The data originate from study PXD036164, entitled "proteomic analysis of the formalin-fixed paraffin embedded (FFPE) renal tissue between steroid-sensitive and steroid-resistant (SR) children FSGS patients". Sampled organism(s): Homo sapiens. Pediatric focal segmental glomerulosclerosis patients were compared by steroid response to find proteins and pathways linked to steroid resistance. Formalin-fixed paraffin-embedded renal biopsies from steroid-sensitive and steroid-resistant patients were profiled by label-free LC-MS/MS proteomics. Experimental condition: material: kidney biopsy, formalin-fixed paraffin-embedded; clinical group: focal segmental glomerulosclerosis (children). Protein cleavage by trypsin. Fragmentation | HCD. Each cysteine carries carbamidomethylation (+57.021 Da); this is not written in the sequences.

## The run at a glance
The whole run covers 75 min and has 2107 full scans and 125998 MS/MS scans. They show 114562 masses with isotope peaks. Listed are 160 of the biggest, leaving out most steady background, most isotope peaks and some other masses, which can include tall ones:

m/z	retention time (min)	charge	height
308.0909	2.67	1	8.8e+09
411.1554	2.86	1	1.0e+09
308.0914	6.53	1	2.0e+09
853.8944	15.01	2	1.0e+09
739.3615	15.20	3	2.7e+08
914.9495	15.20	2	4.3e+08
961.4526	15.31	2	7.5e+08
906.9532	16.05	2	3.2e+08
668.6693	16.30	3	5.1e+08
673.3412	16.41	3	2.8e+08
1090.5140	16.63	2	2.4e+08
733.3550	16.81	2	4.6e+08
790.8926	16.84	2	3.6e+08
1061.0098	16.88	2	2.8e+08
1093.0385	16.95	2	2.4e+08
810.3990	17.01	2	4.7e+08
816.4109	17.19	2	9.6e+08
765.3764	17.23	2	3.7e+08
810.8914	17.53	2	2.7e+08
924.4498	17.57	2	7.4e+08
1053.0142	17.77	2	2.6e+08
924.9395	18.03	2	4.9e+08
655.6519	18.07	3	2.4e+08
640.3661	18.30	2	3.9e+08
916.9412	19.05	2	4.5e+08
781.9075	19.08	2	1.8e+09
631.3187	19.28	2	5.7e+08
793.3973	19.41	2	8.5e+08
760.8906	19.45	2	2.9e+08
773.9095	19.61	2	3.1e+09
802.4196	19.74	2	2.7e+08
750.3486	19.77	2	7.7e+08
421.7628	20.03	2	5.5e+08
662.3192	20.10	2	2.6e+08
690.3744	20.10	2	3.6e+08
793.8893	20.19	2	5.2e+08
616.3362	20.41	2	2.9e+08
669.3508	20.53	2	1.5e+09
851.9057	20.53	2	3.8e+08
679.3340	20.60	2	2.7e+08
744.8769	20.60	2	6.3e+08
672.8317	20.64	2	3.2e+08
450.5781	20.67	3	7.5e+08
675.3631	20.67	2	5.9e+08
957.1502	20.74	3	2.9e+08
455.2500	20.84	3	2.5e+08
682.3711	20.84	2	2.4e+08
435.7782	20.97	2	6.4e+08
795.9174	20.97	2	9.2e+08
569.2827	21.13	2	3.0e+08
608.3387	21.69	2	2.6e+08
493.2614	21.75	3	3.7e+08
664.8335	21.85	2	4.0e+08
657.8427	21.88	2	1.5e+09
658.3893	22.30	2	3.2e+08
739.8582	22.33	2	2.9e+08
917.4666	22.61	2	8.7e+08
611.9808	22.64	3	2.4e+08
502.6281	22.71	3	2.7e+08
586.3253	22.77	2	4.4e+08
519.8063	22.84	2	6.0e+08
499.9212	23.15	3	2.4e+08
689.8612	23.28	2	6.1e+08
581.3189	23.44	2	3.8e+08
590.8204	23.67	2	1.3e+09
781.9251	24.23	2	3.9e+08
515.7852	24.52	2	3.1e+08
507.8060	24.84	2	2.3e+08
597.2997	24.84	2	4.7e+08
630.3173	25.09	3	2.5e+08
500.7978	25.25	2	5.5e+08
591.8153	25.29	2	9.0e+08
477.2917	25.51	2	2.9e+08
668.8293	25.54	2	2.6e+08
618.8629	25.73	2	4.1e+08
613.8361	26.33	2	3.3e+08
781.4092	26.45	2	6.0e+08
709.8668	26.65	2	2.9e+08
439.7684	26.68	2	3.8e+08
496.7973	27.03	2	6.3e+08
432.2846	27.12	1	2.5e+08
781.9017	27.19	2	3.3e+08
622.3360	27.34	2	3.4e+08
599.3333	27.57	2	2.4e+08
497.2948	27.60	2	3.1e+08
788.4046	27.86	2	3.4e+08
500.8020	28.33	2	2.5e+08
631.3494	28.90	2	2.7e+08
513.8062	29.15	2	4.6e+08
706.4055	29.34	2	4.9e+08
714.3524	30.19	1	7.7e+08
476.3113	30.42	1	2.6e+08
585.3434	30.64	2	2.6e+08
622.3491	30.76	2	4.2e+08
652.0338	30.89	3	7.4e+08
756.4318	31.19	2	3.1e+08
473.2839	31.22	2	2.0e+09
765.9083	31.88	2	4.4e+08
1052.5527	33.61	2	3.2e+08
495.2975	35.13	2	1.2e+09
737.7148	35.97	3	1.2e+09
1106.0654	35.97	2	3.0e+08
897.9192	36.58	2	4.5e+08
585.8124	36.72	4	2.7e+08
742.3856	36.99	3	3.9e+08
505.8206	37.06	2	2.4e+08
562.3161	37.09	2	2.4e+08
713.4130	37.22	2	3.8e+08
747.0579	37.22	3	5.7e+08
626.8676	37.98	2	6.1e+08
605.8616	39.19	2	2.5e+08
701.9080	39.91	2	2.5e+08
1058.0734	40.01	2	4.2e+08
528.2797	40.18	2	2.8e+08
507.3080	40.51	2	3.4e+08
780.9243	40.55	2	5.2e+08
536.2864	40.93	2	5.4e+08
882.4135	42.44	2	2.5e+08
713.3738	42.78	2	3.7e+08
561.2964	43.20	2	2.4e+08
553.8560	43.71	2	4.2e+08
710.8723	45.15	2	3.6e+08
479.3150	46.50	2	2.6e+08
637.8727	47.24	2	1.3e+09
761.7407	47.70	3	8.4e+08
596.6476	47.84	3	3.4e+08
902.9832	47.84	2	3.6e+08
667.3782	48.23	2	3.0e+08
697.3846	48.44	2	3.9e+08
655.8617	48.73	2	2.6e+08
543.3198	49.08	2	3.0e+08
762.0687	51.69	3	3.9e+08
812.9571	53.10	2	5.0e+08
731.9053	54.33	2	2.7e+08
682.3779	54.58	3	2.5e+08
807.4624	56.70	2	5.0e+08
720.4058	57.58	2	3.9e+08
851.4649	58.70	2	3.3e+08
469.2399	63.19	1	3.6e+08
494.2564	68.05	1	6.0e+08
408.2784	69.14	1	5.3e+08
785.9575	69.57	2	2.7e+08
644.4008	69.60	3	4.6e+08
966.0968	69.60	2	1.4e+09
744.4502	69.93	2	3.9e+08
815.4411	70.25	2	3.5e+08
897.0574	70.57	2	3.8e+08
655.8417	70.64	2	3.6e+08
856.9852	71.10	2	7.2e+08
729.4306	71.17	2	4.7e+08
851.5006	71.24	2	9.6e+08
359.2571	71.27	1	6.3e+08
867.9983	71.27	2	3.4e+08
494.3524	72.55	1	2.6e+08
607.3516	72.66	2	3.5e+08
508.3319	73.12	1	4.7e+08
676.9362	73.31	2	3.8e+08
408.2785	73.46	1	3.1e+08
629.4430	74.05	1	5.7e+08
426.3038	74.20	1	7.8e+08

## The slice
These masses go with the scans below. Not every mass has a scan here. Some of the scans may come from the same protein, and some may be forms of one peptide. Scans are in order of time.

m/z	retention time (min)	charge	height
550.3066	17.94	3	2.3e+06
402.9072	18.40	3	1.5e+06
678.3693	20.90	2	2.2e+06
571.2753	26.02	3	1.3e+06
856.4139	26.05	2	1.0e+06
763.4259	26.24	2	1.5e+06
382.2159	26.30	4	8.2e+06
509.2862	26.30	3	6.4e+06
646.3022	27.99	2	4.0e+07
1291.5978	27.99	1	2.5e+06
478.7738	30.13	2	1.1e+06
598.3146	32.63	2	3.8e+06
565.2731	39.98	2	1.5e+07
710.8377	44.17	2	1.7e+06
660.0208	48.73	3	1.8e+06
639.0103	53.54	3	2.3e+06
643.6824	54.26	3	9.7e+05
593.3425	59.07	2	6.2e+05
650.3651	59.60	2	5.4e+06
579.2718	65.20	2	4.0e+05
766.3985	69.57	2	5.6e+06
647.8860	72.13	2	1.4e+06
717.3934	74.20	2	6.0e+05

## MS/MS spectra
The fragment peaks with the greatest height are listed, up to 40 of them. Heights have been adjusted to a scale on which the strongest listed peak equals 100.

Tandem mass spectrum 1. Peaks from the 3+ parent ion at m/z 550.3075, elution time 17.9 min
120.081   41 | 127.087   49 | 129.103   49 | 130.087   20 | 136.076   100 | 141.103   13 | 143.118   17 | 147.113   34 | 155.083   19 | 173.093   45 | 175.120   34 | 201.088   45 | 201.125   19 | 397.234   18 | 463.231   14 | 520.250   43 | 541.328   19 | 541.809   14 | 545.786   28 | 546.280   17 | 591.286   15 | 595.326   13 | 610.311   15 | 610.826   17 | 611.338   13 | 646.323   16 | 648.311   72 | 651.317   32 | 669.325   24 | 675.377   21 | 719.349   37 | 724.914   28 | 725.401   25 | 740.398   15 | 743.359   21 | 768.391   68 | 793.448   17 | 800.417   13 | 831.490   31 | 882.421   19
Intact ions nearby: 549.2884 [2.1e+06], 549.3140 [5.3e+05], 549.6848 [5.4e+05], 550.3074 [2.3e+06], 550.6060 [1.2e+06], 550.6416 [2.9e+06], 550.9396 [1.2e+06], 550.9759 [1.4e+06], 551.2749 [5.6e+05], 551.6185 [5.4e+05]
Peak identities:
m/z 147.11: y1 +K
m/z 397.23: y7++
m/z 675.38: y12++
m/z 724.91: y13++ +V
m/z 201.09: b2 +AE
m/z 743.36: b7
m/z 610.31: b11++
m/z 129.10: y1-H2O
m/z 130.09: y1-NH3
m/z 173.09: a2
Candidates, best first:
1. AEVEGK(me)DLPEHAVLK [doubtful]
2. AEVE(me)GKDLPEHAVLK [doubtful]
3. AEVEGKD(me)LPEHAVLK [doubtful]
The site of the modification is ambiguous.
From: Heterogeneous nuclear ribonucleoprotein U (HNRNPU, Q00839), if the peptide is right

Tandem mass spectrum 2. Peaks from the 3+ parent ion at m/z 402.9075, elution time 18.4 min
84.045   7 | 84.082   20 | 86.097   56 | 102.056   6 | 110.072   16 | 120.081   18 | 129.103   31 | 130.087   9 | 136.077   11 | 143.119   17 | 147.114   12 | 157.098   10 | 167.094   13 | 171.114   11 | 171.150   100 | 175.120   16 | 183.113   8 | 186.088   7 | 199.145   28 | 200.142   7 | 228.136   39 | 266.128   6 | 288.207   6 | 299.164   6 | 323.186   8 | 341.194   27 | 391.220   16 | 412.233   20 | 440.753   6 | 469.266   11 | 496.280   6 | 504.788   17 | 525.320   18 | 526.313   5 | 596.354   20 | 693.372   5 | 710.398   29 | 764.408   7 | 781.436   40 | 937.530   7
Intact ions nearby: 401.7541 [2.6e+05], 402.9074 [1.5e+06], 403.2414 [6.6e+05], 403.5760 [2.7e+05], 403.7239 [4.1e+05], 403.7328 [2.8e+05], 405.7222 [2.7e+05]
Peak identities:
m/z 175.12: y1 +R
m/z 288.21: y2 +I
m/z 781.44: y6
m/z 391.22: y6++
m/z 157.10: b2 +VG
m/z 764.41: y6-NH3
m/z 129.10: a2
m/z 86.10: immonium L/I
m/z 136.08: immonium Y
Candidates, best first:
1. VGVGIRSSYIR [tentative]
From: DNA replication licensing factor MCM5 (MCM5, P33992), if the peptide is right

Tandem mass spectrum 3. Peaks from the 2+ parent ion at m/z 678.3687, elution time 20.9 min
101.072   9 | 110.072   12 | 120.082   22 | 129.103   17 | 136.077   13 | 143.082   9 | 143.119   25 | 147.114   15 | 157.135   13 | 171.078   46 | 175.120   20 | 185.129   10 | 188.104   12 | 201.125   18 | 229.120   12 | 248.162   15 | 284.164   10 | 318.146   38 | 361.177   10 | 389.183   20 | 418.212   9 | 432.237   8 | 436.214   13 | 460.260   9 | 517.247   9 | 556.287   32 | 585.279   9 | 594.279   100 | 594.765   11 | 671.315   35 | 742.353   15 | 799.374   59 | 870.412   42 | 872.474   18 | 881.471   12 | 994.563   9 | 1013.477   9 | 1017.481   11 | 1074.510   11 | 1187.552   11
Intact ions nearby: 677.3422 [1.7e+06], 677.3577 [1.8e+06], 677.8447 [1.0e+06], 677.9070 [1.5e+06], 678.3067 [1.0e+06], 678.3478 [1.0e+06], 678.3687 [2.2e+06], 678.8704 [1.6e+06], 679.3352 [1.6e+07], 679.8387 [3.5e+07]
Peak identities:
m/z 147.11: y1 +K
m/z 185.13: b2 +IA
m/z 556.29: b5 +ELE
m/z 872.47: b8 +KTS
m/z 129.10: y1-H2O
m/z 157.14: a2
m/z 110.07: immonium H
Candidates, best first:
1. IAELEKTSAEHK [leaning]
From: E3 ubiquitin-protein ligase NRDP1 (RNF41, Q9H4P4), if the peptide is right

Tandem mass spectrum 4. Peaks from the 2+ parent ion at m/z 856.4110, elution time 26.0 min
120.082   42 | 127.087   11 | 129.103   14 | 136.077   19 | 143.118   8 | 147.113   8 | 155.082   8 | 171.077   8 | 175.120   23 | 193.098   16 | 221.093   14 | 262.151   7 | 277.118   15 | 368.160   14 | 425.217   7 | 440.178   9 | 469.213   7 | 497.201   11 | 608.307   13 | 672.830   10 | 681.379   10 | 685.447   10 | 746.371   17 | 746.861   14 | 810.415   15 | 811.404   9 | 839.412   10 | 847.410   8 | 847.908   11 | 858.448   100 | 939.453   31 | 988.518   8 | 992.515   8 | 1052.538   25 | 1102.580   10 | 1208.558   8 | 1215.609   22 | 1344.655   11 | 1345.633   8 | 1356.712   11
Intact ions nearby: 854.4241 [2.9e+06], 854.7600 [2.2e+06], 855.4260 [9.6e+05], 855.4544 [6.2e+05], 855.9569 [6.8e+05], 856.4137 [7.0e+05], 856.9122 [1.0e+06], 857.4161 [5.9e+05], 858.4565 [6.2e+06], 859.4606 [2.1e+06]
Peak identities:
m/z 175.12: y1 +R
m/z 262.15: y2 +S
m/z 425.22: y3 +Y
m/z 681.38: y5 +NK(me)
m/z 810.42: y6 +E
m/z 939.45: y7 +E
m/z 1052.54: y8 +I
m/z 1215.61: y9 +Y
m/z 608.31: y9++
m/z 1344.66: y10 +E
m/z 672.83: y10++
m/z 746.37: y11++ +F
m/z 221.09: b2 +GY
m/z 368.16: b3 +F
m/z 497.20: b4 +E
m/z 193.10: a2
m/z 469.21: a4
m/z 847.41: p-H2O++
m/z 847.91: p-NH3++
m/z 277.12: internal-FE
m/z 120.08: immonium F
m/z 136.08: immonium Y
Candidates, best first:
1. GYFEYIEENK(me)YSR [fairly confident]
From: Heterogeneous nuclear ribonucleoprotein U (HNRNPU, Q00839)

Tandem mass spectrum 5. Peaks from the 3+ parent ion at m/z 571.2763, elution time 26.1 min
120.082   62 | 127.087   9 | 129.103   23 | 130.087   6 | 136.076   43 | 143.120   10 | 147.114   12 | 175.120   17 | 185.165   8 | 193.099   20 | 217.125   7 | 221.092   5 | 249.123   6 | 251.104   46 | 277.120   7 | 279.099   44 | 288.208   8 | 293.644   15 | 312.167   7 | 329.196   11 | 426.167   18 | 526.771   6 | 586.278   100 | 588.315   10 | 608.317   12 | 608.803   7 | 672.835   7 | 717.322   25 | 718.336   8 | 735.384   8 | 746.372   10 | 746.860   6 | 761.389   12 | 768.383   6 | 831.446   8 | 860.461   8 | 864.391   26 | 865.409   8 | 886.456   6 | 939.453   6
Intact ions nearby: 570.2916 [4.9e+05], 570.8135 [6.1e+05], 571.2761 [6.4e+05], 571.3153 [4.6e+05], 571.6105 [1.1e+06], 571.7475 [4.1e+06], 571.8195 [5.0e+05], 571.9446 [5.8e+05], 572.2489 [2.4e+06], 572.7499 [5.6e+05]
Peak identities:
m/z 175.12: y1 +R
m/z 939.45: y7
m/z 526.77: y8++ +I
m/z 672.84: y10++ +EY
m/z 746.37: y11++ +F
m/z 221.09: b2 +GY
m/z 717.32: b11-NH3++
m/z 193.10: a2
m/z 120.08: immonium F
m/z 136.08: immonium Y
Candidates, best first:
1. GYFEYIEENK(me)YSR [doubtful]
2. GYFEYIE(me)ENKYSR [doubtful]
3. GYFEYIEE(me)NKYSR [doubtful]
The site of the modification is ambiguous.
From: Heterogeneous nuclear ribonucleoprotein U (HNRNPU, Q00839), if the peptide is right

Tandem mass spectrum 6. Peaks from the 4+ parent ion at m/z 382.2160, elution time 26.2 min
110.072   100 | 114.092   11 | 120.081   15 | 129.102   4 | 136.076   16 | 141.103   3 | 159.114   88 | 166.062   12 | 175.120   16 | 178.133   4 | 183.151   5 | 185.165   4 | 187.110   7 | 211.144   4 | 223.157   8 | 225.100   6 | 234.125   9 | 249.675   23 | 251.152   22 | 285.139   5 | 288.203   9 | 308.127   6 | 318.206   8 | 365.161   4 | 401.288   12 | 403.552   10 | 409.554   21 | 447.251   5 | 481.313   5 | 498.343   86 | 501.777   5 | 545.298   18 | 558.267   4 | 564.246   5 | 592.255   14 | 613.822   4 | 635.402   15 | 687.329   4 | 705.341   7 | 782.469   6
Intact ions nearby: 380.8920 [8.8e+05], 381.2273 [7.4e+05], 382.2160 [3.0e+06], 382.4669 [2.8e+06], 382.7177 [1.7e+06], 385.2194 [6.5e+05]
Peak identities:
m/z 175.12: y1 +R
m/z 288.20: y2 +L
m/z 401.29: y3 +L
m/z 498.34: y4 +P
m/z 249.68: y4++
m/z 635.40: y5 +H
m/z 318.21: y5++
m/z 782.47: y6 +F
m/z 501.78: y8++ +GY
m/z 545.30: y9++ +S
m/z 613.82: y10++ +H
m/z 409.55: y10+++
m/z 447.25: y11+++ +L
m/z 187.11: b2 +SV
m/z 481.31: y4-NH3
m/z 159.11: a2
m/z 183.15: internal-PL-CO
m/z 211.14: internal-PL
m/z 223.16: internal-LH-CO
m/z 225.10: internal-HS
m/z 251.15: internal-LH
m/z 308.13: internal-SGY
m/z 110.07: immonium H
m/z 120.08: immonium F
m/z 136.08: immonium Y
Candidates, best first:
1. SVLHSGYFHPLLR [confident]
From: Delta-aminolevulinic acid dehydratase (ALAD, P13716)

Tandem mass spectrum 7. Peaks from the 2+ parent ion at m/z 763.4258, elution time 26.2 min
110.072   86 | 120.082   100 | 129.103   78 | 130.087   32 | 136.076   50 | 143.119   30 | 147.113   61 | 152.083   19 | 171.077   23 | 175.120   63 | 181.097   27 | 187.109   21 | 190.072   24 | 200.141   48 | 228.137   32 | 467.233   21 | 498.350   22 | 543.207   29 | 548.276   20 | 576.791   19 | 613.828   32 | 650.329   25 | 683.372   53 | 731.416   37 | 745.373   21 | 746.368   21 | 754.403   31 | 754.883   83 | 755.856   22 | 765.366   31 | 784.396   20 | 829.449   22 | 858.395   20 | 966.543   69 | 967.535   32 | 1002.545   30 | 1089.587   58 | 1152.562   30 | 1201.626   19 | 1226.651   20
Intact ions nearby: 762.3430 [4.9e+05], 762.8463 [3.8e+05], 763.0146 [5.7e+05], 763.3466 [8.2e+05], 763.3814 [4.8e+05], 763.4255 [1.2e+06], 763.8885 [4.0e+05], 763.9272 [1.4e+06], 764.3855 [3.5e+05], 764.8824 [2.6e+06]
The same neutral mass as scan 6, at another charge and at about the same time. Shared peaks include scan 6's b2, y1 and y10++.
Peak identities:
m/z 175.12: y1 +R
m/z 1089.59: y9
m/z 1226.65: y10 +H
m/z 613.83: y10++
m/z 187.11: b2 +SV
m/z 110.07: immonium H
m/z 120.08: immonium F
m/z 136.08: immonium Y
Candidates, best first:
1. SVLHSGYFHPLLR [fairly confident]
From: Delta-aminolevulinic acid dehydratase (ALAD, P13716)

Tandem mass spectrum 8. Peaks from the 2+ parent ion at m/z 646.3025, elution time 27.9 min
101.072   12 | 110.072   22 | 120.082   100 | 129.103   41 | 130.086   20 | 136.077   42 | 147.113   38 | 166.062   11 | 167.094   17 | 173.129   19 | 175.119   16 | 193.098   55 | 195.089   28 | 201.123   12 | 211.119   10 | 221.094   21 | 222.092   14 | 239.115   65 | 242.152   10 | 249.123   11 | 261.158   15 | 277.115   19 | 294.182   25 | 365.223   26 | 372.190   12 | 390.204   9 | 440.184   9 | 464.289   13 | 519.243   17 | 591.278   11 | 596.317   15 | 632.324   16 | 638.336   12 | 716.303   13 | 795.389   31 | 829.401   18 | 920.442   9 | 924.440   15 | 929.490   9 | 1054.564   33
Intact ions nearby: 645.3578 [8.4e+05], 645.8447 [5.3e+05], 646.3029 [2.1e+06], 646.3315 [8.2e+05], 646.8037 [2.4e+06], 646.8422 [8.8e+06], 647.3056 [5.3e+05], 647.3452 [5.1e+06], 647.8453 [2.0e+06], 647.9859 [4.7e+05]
Relative to scan 4, this peptide measures about 420.22 Da lighter. The peaks in common include scan 4's b2. Shifted by that mass: that scan's y5 to 261.16 (y2 here), y6 to 390.20 (y3 here), y7 to 519.24 (y4 here), y8 to 632.32 (y5 here), y9 to 795.39 (y6 here).
Peak identities:
m/z 147.11: y1 +K
m/z 261.16: y2 +N
m/z 390.20: y3 +E
m/z 519.24: y4 +E
m/z 632.32: y5 +I
m/z 795.39: y6 +Y
m/z 924.44: y7 +E
m/z 221.09: b2 +GY
m/z 129.10: y1-H2O
m/z 130.09: y1-NH3
m/z 372.19: y3-H2O
m/z 193.10: a2
m/z 440.18: internal-YFE
m/z 120.08: immonium F
m/z 136.08: immonium Y
Candidates, best first:
1. GYFEYIEENK [confident]
From: Heterogeneous nuclear ribonucleoprotein U (HNRNPU, Q00839)

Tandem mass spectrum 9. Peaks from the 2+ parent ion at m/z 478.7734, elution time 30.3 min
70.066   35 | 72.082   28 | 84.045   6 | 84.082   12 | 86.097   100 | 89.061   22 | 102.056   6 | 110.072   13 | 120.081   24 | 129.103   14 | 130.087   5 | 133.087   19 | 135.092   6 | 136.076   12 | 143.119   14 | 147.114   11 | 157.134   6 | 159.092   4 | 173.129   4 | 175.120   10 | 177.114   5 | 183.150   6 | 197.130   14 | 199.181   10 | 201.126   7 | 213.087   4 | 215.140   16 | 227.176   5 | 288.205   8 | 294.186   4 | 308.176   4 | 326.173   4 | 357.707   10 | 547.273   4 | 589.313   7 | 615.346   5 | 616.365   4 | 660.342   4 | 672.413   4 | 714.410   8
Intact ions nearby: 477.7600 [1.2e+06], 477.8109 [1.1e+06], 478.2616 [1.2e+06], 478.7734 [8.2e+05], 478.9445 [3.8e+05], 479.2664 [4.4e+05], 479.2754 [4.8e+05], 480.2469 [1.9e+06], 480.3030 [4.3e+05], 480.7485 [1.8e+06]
Peak identities:
m/z 147.11: y1 +K
m/z 615.35: y5
m/z 308.18: y5++
m/z 714.41: y6 +V
m/z 357.71: y6++
m/z 129.10: y1-H2O
m/z 130.09: y1-NH3
m/z 215.14: a2
m/z 197.13: internal-VP
m/z 326.17: internal-EVP
m/z 70.07: immonium P
m/z 72.08: immonium V
m/z 84.05: immonium E-H2O
m/z 84.08: immonium K-NH3
m/z 86.10: immonium L/I
m/z 102.06: immonium E
Candidates, best first:
1. LEVPQ(deam)EIK [doubtful]
From: Methylenetetrahydrofolate reductase (NADPH) (MTHFR, P42898), if the peptide is right

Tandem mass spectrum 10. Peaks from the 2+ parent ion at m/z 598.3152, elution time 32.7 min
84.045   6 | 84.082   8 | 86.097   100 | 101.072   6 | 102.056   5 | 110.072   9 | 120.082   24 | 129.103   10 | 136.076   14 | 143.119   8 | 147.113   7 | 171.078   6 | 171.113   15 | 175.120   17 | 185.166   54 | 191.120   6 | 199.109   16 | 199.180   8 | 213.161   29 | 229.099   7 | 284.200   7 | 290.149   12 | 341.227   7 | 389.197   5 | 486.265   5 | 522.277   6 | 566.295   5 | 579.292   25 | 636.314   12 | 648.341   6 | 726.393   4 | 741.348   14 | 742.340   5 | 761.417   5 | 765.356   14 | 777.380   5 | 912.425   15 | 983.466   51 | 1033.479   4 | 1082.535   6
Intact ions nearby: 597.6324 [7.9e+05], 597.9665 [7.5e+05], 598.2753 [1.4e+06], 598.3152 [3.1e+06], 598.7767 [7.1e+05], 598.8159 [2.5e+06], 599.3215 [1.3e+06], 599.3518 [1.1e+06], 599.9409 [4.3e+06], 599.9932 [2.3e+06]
Peak identities:
m/z 175.12: y1 +R
m/z 522.28: y4 +AFE
m/z 636.31: y5 +N
m/z 765.36: y6 +E
m/z 912.43: y7 +F
m/z 983.47: y8 +A
m/z 1082.54: y9 +V
m/z 213.16: b2 +IV
m/z 284.20: b3 +A
m/z 185.17: a2
m/z 143.12: internal-VA-CO
m/z 171.11: internal-VA
m/z 84.05: immonium E-H2O
m/z 86.10: immonium L/I
m/z 102.06: immonium E
m/z 120.08: immonium F
Candidates, best first:
1. IVAFENAFER [confident]
From: General vesicular transport factor p115 (USO1, O60763)

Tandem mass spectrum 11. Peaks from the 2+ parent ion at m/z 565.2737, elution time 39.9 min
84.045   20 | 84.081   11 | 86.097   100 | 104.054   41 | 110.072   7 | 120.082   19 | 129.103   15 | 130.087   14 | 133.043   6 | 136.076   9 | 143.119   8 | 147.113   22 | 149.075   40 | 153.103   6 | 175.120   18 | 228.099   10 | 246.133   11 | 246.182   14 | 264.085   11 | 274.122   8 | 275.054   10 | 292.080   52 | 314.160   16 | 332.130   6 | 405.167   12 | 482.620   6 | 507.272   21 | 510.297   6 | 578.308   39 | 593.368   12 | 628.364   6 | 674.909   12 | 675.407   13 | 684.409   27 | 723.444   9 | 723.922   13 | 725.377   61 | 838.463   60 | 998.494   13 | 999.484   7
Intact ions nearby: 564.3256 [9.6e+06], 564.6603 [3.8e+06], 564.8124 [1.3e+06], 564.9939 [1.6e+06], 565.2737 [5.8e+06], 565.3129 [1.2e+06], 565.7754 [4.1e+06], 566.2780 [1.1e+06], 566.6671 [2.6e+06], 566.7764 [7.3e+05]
Peak identities:
m/z 175.12: y1 +R
m/z 507.27: y4 +GFQ
m/z 578.31: y5 +A
m/z 725.38: y6 +F
m/z 838.46: y7 +L
m/z 998.49: y8 +C
m/z 292.08: b2 +MC
m/z 405.17: b3 +L
m/z 264.09: a2
m/z 274.12: internal-CL
m/z 84.05: immonium Q-NH3
m/z 86.10: immonium L/I
m/z 104.05: immonium M
m/z 120.08: immonium F
m/z 133.04: immonium C(cam)
Candidates, best first:
1. MCLFAGFQR [confident]
From: Heterogeneous nuclear ribonucleoprotein U (HNRNPU, Q00839)

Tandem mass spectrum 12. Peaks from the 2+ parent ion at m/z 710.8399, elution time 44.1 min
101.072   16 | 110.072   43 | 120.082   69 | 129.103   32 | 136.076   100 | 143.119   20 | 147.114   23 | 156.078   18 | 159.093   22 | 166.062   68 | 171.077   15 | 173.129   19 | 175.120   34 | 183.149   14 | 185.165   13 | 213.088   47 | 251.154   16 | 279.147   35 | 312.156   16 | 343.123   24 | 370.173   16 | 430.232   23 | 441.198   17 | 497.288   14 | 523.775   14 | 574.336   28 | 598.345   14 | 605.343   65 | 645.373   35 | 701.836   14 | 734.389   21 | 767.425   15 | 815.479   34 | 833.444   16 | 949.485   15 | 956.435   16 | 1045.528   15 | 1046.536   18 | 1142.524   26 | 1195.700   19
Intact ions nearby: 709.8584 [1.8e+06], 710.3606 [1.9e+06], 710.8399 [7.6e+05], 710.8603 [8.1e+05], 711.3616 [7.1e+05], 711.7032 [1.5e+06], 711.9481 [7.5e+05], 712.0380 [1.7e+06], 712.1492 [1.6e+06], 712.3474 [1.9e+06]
Peak identities:
m/z 147.11: y1 +K
m/z 430.23: y4 +GPE
m/z 956.44: y8
m/z 1142.52: y9 +W
m/z 166.06: b1 +(fo)-H
m/z 279.15: b2 +L
m/z 129.10: y1-H2O
m/z 251.15: a2
m/z 110.07: immonium H
m/z 120.08: immonium F
m/z 136.08: immonium Y
m/z 159.09: immonium W
Candidates, best first:
1. (fo)-HLWDYTFGPEK [fairly confident]
From: Actin-related protein 2 (ACTR2, P61160)

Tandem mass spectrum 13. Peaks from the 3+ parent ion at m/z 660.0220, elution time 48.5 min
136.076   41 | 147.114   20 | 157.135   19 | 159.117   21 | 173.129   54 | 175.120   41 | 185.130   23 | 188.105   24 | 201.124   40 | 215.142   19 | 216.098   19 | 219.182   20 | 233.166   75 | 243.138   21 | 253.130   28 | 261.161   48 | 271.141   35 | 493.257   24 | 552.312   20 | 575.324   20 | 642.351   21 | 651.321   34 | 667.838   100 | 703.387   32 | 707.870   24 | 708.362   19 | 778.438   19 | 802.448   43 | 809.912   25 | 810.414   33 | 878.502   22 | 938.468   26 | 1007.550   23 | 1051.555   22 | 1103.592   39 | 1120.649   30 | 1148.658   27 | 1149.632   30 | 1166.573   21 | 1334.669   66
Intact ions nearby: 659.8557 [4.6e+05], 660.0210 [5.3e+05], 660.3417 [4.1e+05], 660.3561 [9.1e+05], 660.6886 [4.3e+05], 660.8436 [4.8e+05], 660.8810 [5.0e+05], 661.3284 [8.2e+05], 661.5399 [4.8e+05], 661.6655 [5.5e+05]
Peak identities:
m/z 175.12: y1 +R
m/z 159.12: y2++ +K(me)
m/z 708.36: y5 +DEF
m/z 938.47: y7 +TE
m/z 1051.56: y8 +I
m/z 1166.57: y9 +D
m/z 1334.67: y11 +PA
m/z 667.84: y11++
m/z 809.91: y14++ +GNL
m/z 261.16: b2 +LF
m/z 575.32: y4-H2O
m/z 233.17: a2
m/z 271.14: internal-VGN
m/z 810.41: y14++ iso1
Candidates, best first:
1. LFVGNLPADITEDEFK(me)R [tentative]
2. LFVGNLPADITEDE(me)FKR [doubtful]
3. LFVGNLPADITED(me)EFKR [doubtful]
The site of the modification is ambiguous.
From: Splicing factor, proline- and glutamine-rich (SFPQ, P23246)

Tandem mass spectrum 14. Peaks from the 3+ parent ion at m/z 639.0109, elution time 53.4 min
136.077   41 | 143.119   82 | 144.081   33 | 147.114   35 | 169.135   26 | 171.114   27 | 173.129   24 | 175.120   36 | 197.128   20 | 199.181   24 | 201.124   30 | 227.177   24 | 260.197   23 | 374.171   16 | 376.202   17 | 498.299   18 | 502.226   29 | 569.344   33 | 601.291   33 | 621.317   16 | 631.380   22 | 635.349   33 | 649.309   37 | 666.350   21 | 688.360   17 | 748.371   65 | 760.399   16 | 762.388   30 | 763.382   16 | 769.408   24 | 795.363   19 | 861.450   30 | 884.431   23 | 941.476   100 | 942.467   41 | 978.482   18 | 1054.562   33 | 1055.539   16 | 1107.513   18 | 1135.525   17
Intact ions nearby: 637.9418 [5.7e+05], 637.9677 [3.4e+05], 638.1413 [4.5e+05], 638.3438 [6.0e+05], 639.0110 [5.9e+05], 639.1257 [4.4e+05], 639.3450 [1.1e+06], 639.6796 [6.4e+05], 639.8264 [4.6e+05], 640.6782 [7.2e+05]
Peak identities:
m/z 147.11: y1 +K
m/z 260.20: y2 +L
m/z 498.30: y4 +TH
m/z 569.34: y5 +A
m/z 769.41: y7 +EA
m/z 884.43: y8 +D
m/z 941.48: y9 +G
m/z 1054.56: y10 +I
m/z 197.13: b2 +VP
m/z 601.29: b5 +EFQ
m/z 748.37: b6 +F
m/z 861.45: b7 +L
m/z 376.20: y7-H2O++
m/z 169.14: a2
m/z 143.12: internal-IG-CO
m/z 171.11: internal-IG
m/z 199.18: internal-LI-CO
m/z 227.18: internal-LI
m/z 374.17: internal-PEF
m/z 502.23: internal-PEFQ
Candidates, best first:
1. VPEFQFLIGDEAATHLK [confident]
From: Mannose-6-phosphate isomerase (MPI, P34949)

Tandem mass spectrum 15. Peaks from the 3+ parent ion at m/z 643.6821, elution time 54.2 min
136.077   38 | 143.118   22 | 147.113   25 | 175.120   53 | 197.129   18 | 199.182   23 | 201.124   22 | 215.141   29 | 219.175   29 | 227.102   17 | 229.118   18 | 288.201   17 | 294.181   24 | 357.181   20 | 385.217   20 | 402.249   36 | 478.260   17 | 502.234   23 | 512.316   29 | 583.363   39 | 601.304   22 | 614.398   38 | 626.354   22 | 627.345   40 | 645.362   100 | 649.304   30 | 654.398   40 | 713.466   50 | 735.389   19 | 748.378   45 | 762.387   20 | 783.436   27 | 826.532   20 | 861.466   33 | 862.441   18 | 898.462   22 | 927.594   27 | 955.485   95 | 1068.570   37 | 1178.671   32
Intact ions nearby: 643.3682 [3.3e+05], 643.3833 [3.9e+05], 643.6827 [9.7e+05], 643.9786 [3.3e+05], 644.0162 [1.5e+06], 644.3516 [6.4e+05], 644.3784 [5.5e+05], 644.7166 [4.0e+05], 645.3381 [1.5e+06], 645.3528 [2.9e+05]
Peak identities: none
Candidates, best first: no reliable match

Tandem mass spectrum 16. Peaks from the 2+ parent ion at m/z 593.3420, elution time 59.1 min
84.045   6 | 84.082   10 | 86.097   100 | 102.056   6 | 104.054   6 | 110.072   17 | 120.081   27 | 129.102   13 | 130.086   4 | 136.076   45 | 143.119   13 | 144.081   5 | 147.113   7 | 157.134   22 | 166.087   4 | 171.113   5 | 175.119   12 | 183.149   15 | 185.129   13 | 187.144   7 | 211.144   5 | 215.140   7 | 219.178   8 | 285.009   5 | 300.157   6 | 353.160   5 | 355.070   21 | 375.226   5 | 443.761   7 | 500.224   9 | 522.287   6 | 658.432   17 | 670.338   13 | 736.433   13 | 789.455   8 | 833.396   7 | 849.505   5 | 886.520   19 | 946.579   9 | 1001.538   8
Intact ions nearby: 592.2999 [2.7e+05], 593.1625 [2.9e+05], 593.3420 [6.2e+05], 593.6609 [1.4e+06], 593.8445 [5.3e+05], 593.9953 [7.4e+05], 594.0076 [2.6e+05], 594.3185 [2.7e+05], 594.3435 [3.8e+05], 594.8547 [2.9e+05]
Peak identities:
m/z 175.12: y1 +R
m/z 658.43: y6
m/z 789.46: y7 +M
m/z 886.52: y8 +P
m/z 443.76: y8++
m/z 1001.54: y9 +D
m/z 185.13: b2 +AL
m/z 300.16: b3 +D
m/z 157.13: a2
m/z 86.10: immonium L/I
m/z 104.05: immonium M
Candidates, best first:
1. ALDPMSVLLAR [confident]
From: Lysosomal Pro-X carboxypeptidase (PRCP, P42785)

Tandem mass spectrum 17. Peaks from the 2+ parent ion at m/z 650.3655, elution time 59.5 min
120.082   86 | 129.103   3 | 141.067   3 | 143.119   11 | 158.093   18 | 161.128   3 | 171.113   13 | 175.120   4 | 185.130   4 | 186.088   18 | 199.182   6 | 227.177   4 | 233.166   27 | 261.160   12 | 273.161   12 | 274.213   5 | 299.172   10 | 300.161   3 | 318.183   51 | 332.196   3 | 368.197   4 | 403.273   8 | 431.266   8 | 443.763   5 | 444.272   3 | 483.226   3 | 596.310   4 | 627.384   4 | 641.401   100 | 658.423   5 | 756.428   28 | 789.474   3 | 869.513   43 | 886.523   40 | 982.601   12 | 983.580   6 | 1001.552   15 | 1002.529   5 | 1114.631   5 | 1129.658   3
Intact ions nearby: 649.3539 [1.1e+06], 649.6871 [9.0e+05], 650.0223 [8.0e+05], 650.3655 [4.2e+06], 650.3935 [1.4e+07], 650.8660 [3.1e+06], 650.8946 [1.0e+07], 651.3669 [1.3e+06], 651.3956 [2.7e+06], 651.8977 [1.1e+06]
Against scan 16, the neutral mass is about 114.05 Da heavier. Shared peaks include that scan's y1, y6, y7, y8, y8++ and y9. Moved by the same mass: that scan's b2 to 299.17 (b3 here).
Peak identities:
m/z 175.12: y1 +R
m/z 658.42: y6
m/z 789.47: y7 +M
m/z 886.52: y8 +P
m/z 443.76: y8++
m/z 1001.55: y9 +D
m/z 1114.63: y10 +L
m/z 186.09: b2 +NA
m/z 299.17: b3 +L
m/z 641.40: y6-NH3
m/z 158.09: a2
Candidates, best first:
1. NALDPMSVLLAR [confident]
From: Lysosomal Pro-X carboxypeptidase (PRCP, P42785)

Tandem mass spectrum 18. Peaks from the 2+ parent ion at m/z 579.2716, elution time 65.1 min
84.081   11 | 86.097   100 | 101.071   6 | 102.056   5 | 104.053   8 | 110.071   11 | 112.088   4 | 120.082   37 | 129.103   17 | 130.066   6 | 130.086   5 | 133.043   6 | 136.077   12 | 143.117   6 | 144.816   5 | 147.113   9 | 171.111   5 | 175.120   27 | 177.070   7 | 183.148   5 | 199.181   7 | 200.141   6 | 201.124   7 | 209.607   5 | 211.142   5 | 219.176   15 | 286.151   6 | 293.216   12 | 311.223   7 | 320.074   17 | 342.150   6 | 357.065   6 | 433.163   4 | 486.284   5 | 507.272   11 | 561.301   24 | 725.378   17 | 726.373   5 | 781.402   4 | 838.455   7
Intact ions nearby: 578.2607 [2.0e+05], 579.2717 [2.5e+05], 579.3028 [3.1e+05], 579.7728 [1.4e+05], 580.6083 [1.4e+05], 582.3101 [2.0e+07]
Against scan 11, this peptide measures about 28.00 Da heavier. Shared peaks include scan 11's y1, y4, y6 and y7. Shifted by that mass: scan 11's b2 to 320.07, b3 to 433.16.
Peak identities:
m/z 175.12: y1 +R
m/z 507.27: y4 +GFQ
m/z 725.38: y6 +FA
m/z 838.46: y7 +L
m/z 320.07: b2 +(fo)-MC
m/z 433.16: b3 +L
m/z 286.15: y2-NH3
m/z 86.10: immonium L/I
m/z 101.07: immonium Q
m/z 104.05: immonium M
m/z 112.09: immonium R-NH3
m/z 120.08: immonium F
m/z 133.04: immonium C(cam)
Candidates, best first:
1. (fo)-MCLFAGFQR [fairly confident]
From: Heterogeneous nuclear ribonucleoprotein U (HNRNPU, Q00839)

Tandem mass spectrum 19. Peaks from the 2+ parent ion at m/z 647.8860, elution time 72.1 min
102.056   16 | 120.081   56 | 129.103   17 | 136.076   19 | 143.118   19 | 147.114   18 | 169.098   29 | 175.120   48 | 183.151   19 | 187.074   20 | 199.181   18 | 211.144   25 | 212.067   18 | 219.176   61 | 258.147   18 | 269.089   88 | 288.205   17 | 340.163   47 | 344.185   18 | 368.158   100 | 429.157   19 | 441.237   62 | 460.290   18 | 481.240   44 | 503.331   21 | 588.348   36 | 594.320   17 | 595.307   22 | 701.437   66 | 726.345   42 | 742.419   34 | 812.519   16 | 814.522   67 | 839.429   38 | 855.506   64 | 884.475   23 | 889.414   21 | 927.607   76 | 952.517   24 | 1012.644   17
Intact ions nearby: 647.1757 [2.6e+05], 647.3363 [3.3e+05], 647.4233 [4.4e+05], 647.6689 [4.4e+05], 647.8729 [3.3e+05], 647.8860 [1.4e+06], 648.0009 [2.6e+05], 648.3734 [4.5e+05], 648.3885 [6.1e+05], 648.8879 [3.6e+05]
Peak identities:
m/z 175.12: y1 +R
m/z 460.29: y4 +ALT
m/z 588.35: y5 +Q
m/z 701.44: y6 +L
m/z 814.52: y7 +L
m/z 927.61: y8 +L
m/z 212.07: b2 +ND(-h2o)
m/z 269.09: b3 +G
m/z 368.16: b4 +V
m/z 481.24: b5 +L
m/z 594.32: b6 +L
m/z 340.16: a4
Candidates, best first:
1. ND(-h2o)GVLLLQALTR [fairly confident]
From: General vesicular transport factor p115 (USO1, O60763)

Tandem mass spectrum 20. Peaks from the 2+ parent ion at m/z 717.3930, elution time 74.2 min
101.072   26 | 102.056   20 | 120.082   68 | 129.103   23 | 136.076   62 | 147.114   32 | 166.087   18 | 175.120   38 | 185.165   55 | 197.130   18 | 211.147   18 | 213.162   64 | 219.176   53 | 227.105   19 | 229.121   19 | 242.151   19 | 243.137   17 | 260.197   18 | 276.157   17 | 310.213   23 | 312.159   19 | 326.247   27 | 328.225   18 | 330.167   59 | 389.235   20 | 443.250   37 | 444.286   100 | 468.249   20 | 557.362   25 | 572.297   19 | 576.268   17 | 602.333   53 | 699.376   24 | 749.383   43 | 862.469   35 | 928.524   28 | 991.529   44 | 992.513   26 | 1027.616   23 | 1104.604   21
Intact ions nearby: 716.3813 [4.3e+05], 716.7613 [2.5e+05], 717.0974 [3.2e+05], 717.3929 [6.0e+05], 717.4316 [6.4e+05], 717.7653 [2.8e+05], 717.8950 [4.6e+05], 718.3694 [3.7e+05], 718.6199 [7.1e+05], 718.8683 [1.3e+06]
Peak identities:
m/z 147.11: y1 +K
m/z 260.20: y2 +L
m/z 389.24: y3 +E
m/z 862.47: y7
m/z 991.53: y8 +E
m/z 1104.60: y9 +L
m/z 330.17: b3 +ISE
m/z 443.25: b4 +L
m/z 572.30: b5 +E
m/z 129.10: y1-H2O
m/z 312.16: b3-H2O
m/z 102.06: immonium E
Candidates, best first:
1. ISELERM(ox)VAELK [confident]
From: Isoform 3 of Dystonin (DST, Q03001-3)

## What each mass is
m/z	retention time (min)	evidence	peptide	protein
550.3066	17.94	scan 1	AEVEGK(me)DLPEHAVLK (only a guess)	HNRNPU, if the peptide is right
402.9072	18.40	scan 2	VGVGIRSSYIR (uncertain)	MCM5, if the peptide is right
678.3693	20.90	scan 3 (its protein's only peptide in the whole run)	IAELEKTSAEHK (uncertain)	RNF41, if the peptide is right (rests on one peptide)
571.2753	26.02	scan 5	GYFEYIEENK(me)YSR (only a guess)	HNRNPU, if the peptide is right
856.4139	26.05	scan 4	GYFEYIEENK(me)YSR	HNRNPU
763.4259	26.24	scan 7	SVLHSGYFHPLLR	ALAD
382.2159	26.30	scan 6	SVLHSGYFHPLLR	ALAD
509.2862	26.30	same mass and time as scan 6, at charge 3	SVLHSGYFHPLLR	ALAD
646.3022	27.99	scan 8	GYFEYIEENK	HNRNPU
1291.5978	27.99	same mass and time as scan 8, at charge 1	GYFEYIEENK	HNRNPU
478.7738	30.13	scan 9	LEVPQ(deam)EIK (only a guess)	MTHFR, if the peptide is right
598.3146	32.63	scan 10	IVAFENAFER	USO1
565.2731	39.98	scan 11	MCLFAGFQR	HNRNPU
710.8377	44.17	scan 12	(fo)-HLWDYTFGPEK	ACTR2
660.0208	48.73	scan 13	LFVGNLPADITEDEFK(me)R (site uncertain)	SFPQ
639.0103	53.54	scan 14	VPEFQFLIGDEAATHLK	MPI
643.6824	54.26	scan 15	unlabelled	-
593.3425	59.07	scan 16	ALDPMSVLLAR	PRCP
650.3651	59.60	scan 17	NALDPMSVLLAR	PRCP
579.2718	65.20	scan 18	(fo)-MCLFAGFQR	HNRNPU
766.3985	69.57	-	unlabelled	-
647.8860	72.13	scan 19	ND(-h2o)GVLLLQALTR	USO1
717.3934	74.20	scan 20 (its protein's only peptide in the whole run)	ISELERM(ox)VAELK	DST (rests on one peptide)

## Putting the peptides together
- Scans 4, 8, 11 and 18: 3 peptides of Heterogeneous nuclear ribonucleoprotein U (HNRNPU, Q00839). These scans cover residues 256-268 and 593-601 of its 825 residues. Scans 1 and 5 may belong here too.
- Scans 10 and 19: 2 peptides of General vesicular transport factor p115 (USO1, O60763). These scans cover residues 184-195 and 203-212 of its 962 residues.
- Scans 16 and 17: 2 peptides of Lysosomal Pro-X carboxypeptidase (PRCP, P42785). These scans cover residues 463-474 of its 496 residues.